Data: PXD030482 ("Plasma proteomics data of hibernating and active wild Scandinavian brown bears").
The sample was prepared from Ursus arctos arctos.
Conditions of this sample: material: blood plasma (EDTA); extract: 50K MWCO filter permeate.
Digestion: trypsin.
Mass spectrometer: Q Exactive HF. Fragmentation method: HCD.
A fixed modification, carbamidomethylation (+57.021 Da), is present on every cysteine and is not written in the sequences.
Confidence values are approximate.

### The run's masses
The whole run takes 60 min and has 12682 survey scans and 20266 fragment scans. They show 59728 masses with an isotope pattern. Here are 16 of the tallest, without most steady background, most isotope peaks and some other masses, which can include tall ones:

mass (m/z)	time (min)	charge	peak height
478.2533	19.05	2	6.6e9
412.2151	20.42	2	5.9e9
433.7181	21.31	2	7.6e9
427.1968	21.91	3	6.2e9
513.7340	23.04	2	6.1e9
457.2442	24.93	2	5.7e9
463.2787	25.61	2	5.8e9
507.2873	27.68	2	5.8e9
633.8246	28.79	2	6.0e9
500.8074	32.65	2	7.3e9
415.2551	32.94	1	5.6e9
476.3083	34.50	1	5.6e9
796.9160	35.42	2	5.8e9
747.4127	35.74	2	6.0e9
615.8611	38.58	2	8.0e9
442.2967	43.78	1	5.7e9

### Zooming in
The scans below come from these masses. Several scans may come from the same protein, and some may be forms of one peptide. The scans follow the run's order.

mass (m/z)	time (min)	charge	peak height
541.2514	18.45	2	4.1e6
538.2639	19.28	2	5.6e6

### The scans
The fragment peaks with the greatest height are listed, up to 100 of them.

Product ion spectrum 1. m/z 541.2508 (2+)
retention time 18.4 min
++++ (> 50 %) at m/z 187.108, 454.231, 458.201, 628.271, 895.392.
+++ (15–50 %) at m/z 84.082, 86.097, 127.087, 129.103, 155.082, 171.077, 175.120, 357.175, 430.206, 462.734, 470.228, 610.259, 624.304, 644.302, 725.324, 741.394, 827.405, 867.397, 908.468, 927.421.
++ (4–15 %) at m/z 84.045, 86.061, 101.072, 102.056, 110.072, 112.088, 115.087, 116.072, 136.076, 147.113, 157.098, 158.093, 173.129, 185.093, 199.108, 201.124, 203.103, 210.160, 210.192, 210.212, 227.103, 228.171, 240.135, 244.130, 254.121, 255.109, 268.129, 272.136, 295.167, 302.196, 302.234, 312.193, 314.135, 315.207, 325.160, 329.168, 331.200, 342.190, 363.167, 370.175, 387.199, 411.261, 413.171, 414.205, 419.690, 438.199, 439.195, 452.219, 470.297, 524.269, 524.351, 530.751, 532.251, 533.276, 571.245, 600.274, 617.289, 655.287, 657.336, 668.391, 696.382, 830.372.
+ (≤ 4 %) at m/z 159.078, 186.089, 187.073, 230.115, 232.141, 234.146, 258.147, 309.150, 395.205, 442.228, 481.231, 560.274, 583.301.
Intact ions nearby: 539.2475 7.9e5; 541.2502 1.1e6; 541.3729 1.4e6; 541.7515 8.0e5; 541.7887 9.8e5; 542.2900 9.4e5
Suggested sequence: GPPGEPGEEGR (0.65)
Source protein: Uncharacterized protein LOC103666572 (LOC103666572, A0A384CEH5, Ursus maritimus), if the peptide is right
Peak identities:
175.120 → y1
232.141 → y2
644.302 → y6
830.372 → y8
927.421 → y9
155.082 → b2
438.199 → b5
158.093 → y1-NH3
127.087 → a2
532.251 → prec-H2O++
84.045 → imm. E-H2O
102.056 → imm. E
112.088 → imm. R-NH3

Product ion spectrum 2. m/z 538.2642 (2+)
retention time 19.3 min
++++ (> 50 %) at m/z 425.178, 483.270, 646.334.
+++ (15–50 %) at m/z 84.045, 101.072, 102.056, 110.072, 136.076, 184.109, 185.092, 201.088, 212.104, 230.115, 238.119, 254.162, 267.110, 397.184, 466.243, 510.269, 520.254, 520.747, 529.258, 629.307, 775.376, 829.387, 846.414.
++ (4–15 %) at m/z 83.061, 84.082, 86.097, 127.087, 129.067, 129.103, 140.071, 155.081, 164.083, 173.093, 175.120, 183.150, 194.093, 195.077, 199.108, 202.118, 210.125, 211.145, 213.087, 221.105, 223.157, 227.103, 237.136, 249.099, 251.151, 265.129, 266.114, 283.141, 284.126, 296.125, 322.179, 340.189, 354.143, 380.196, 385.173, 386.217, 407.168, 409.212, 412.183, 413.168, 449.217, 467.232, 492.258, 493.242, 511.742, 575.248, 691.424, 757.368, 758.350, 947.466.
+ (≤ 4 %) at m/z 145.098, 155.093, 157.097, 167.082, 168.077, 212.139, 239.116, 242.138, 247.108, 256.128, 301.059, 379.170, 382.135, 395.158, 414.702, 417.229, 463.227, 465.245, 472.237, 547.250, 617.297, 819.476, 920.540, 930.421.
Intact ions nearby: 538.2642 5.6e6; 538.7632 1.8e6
Suggested sequence: QTAEYPRPN (0.99)
Source protein: Uncharacterized protein LOC103666572 (LOC103666572, A0A384CEH5, Ursus maritimus)
Peak identities:
386.217 → y3
483.270 → y4
242.138 → y4++
646.334 → y5
775.376 → y6
947.466 → y8
230.115 → b2
846.414 → b7
472.237 → b8++
466.243 → y4-NH3
629.307 → y5-NH3
757.368 → y6-H2O
758.350 → y6-NH3
212.104 → b2-H2O
213.087 → b2-NH3
283.141 → b3-H2O
284.126 → b3-NH3
412.183 → b4-H2O
413.168 → b4-NH3
575.248 → b5-H2O
829.387 → b7-NH3
414.702 → b7-H2O++
463.227 → b8-H2O++
101.072 → a1
202.118 → a2
529.258 → prec-H2O++
145.098 → internal TA-CO
155.081 → internal TA-H2O
173.093 → internal TA
201.088 → internal AE
254.162 → internal PR
417.229 → internal YPR
84.045 → imm. E-H2O
102.056 → imm. E
136.076 → imm. Y

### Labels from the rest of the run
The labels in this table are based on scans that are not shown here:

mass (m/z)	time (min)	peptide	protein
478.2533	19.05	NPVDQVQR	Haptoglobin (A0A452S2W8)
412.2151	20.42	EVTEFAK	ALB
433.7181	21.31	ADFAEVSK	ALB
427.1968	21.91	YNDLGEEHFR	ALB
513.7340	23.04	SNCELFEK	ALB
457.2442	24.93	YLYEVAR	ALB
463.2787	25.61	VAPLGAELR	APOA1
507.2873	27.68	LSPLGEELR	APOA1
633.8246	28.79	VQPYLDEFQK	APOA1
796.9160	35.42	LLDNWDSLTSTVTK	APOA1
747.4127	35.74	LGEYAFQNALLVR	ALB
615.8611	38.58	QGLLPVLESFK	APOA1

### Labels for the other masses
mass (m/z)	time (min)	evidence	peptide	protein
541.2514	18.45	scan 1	GPPGEPGEEGR (uncertain)	Uncharacterized protein LOC103666572 (A0A384CEH5), if the peptide is right
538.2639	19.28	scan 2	QTAEYPRPN	Uncharacterized protein LOC103666572 (A0A384CEH5)
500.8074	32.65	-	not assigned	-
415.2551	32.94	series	probably an ethoxylated polymer, one of a series 44.026 Da apart in neutral mass	-
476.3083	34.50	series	probably an ethoxylated polymer, one of a series 44.026 Da apart in neutral mass	-
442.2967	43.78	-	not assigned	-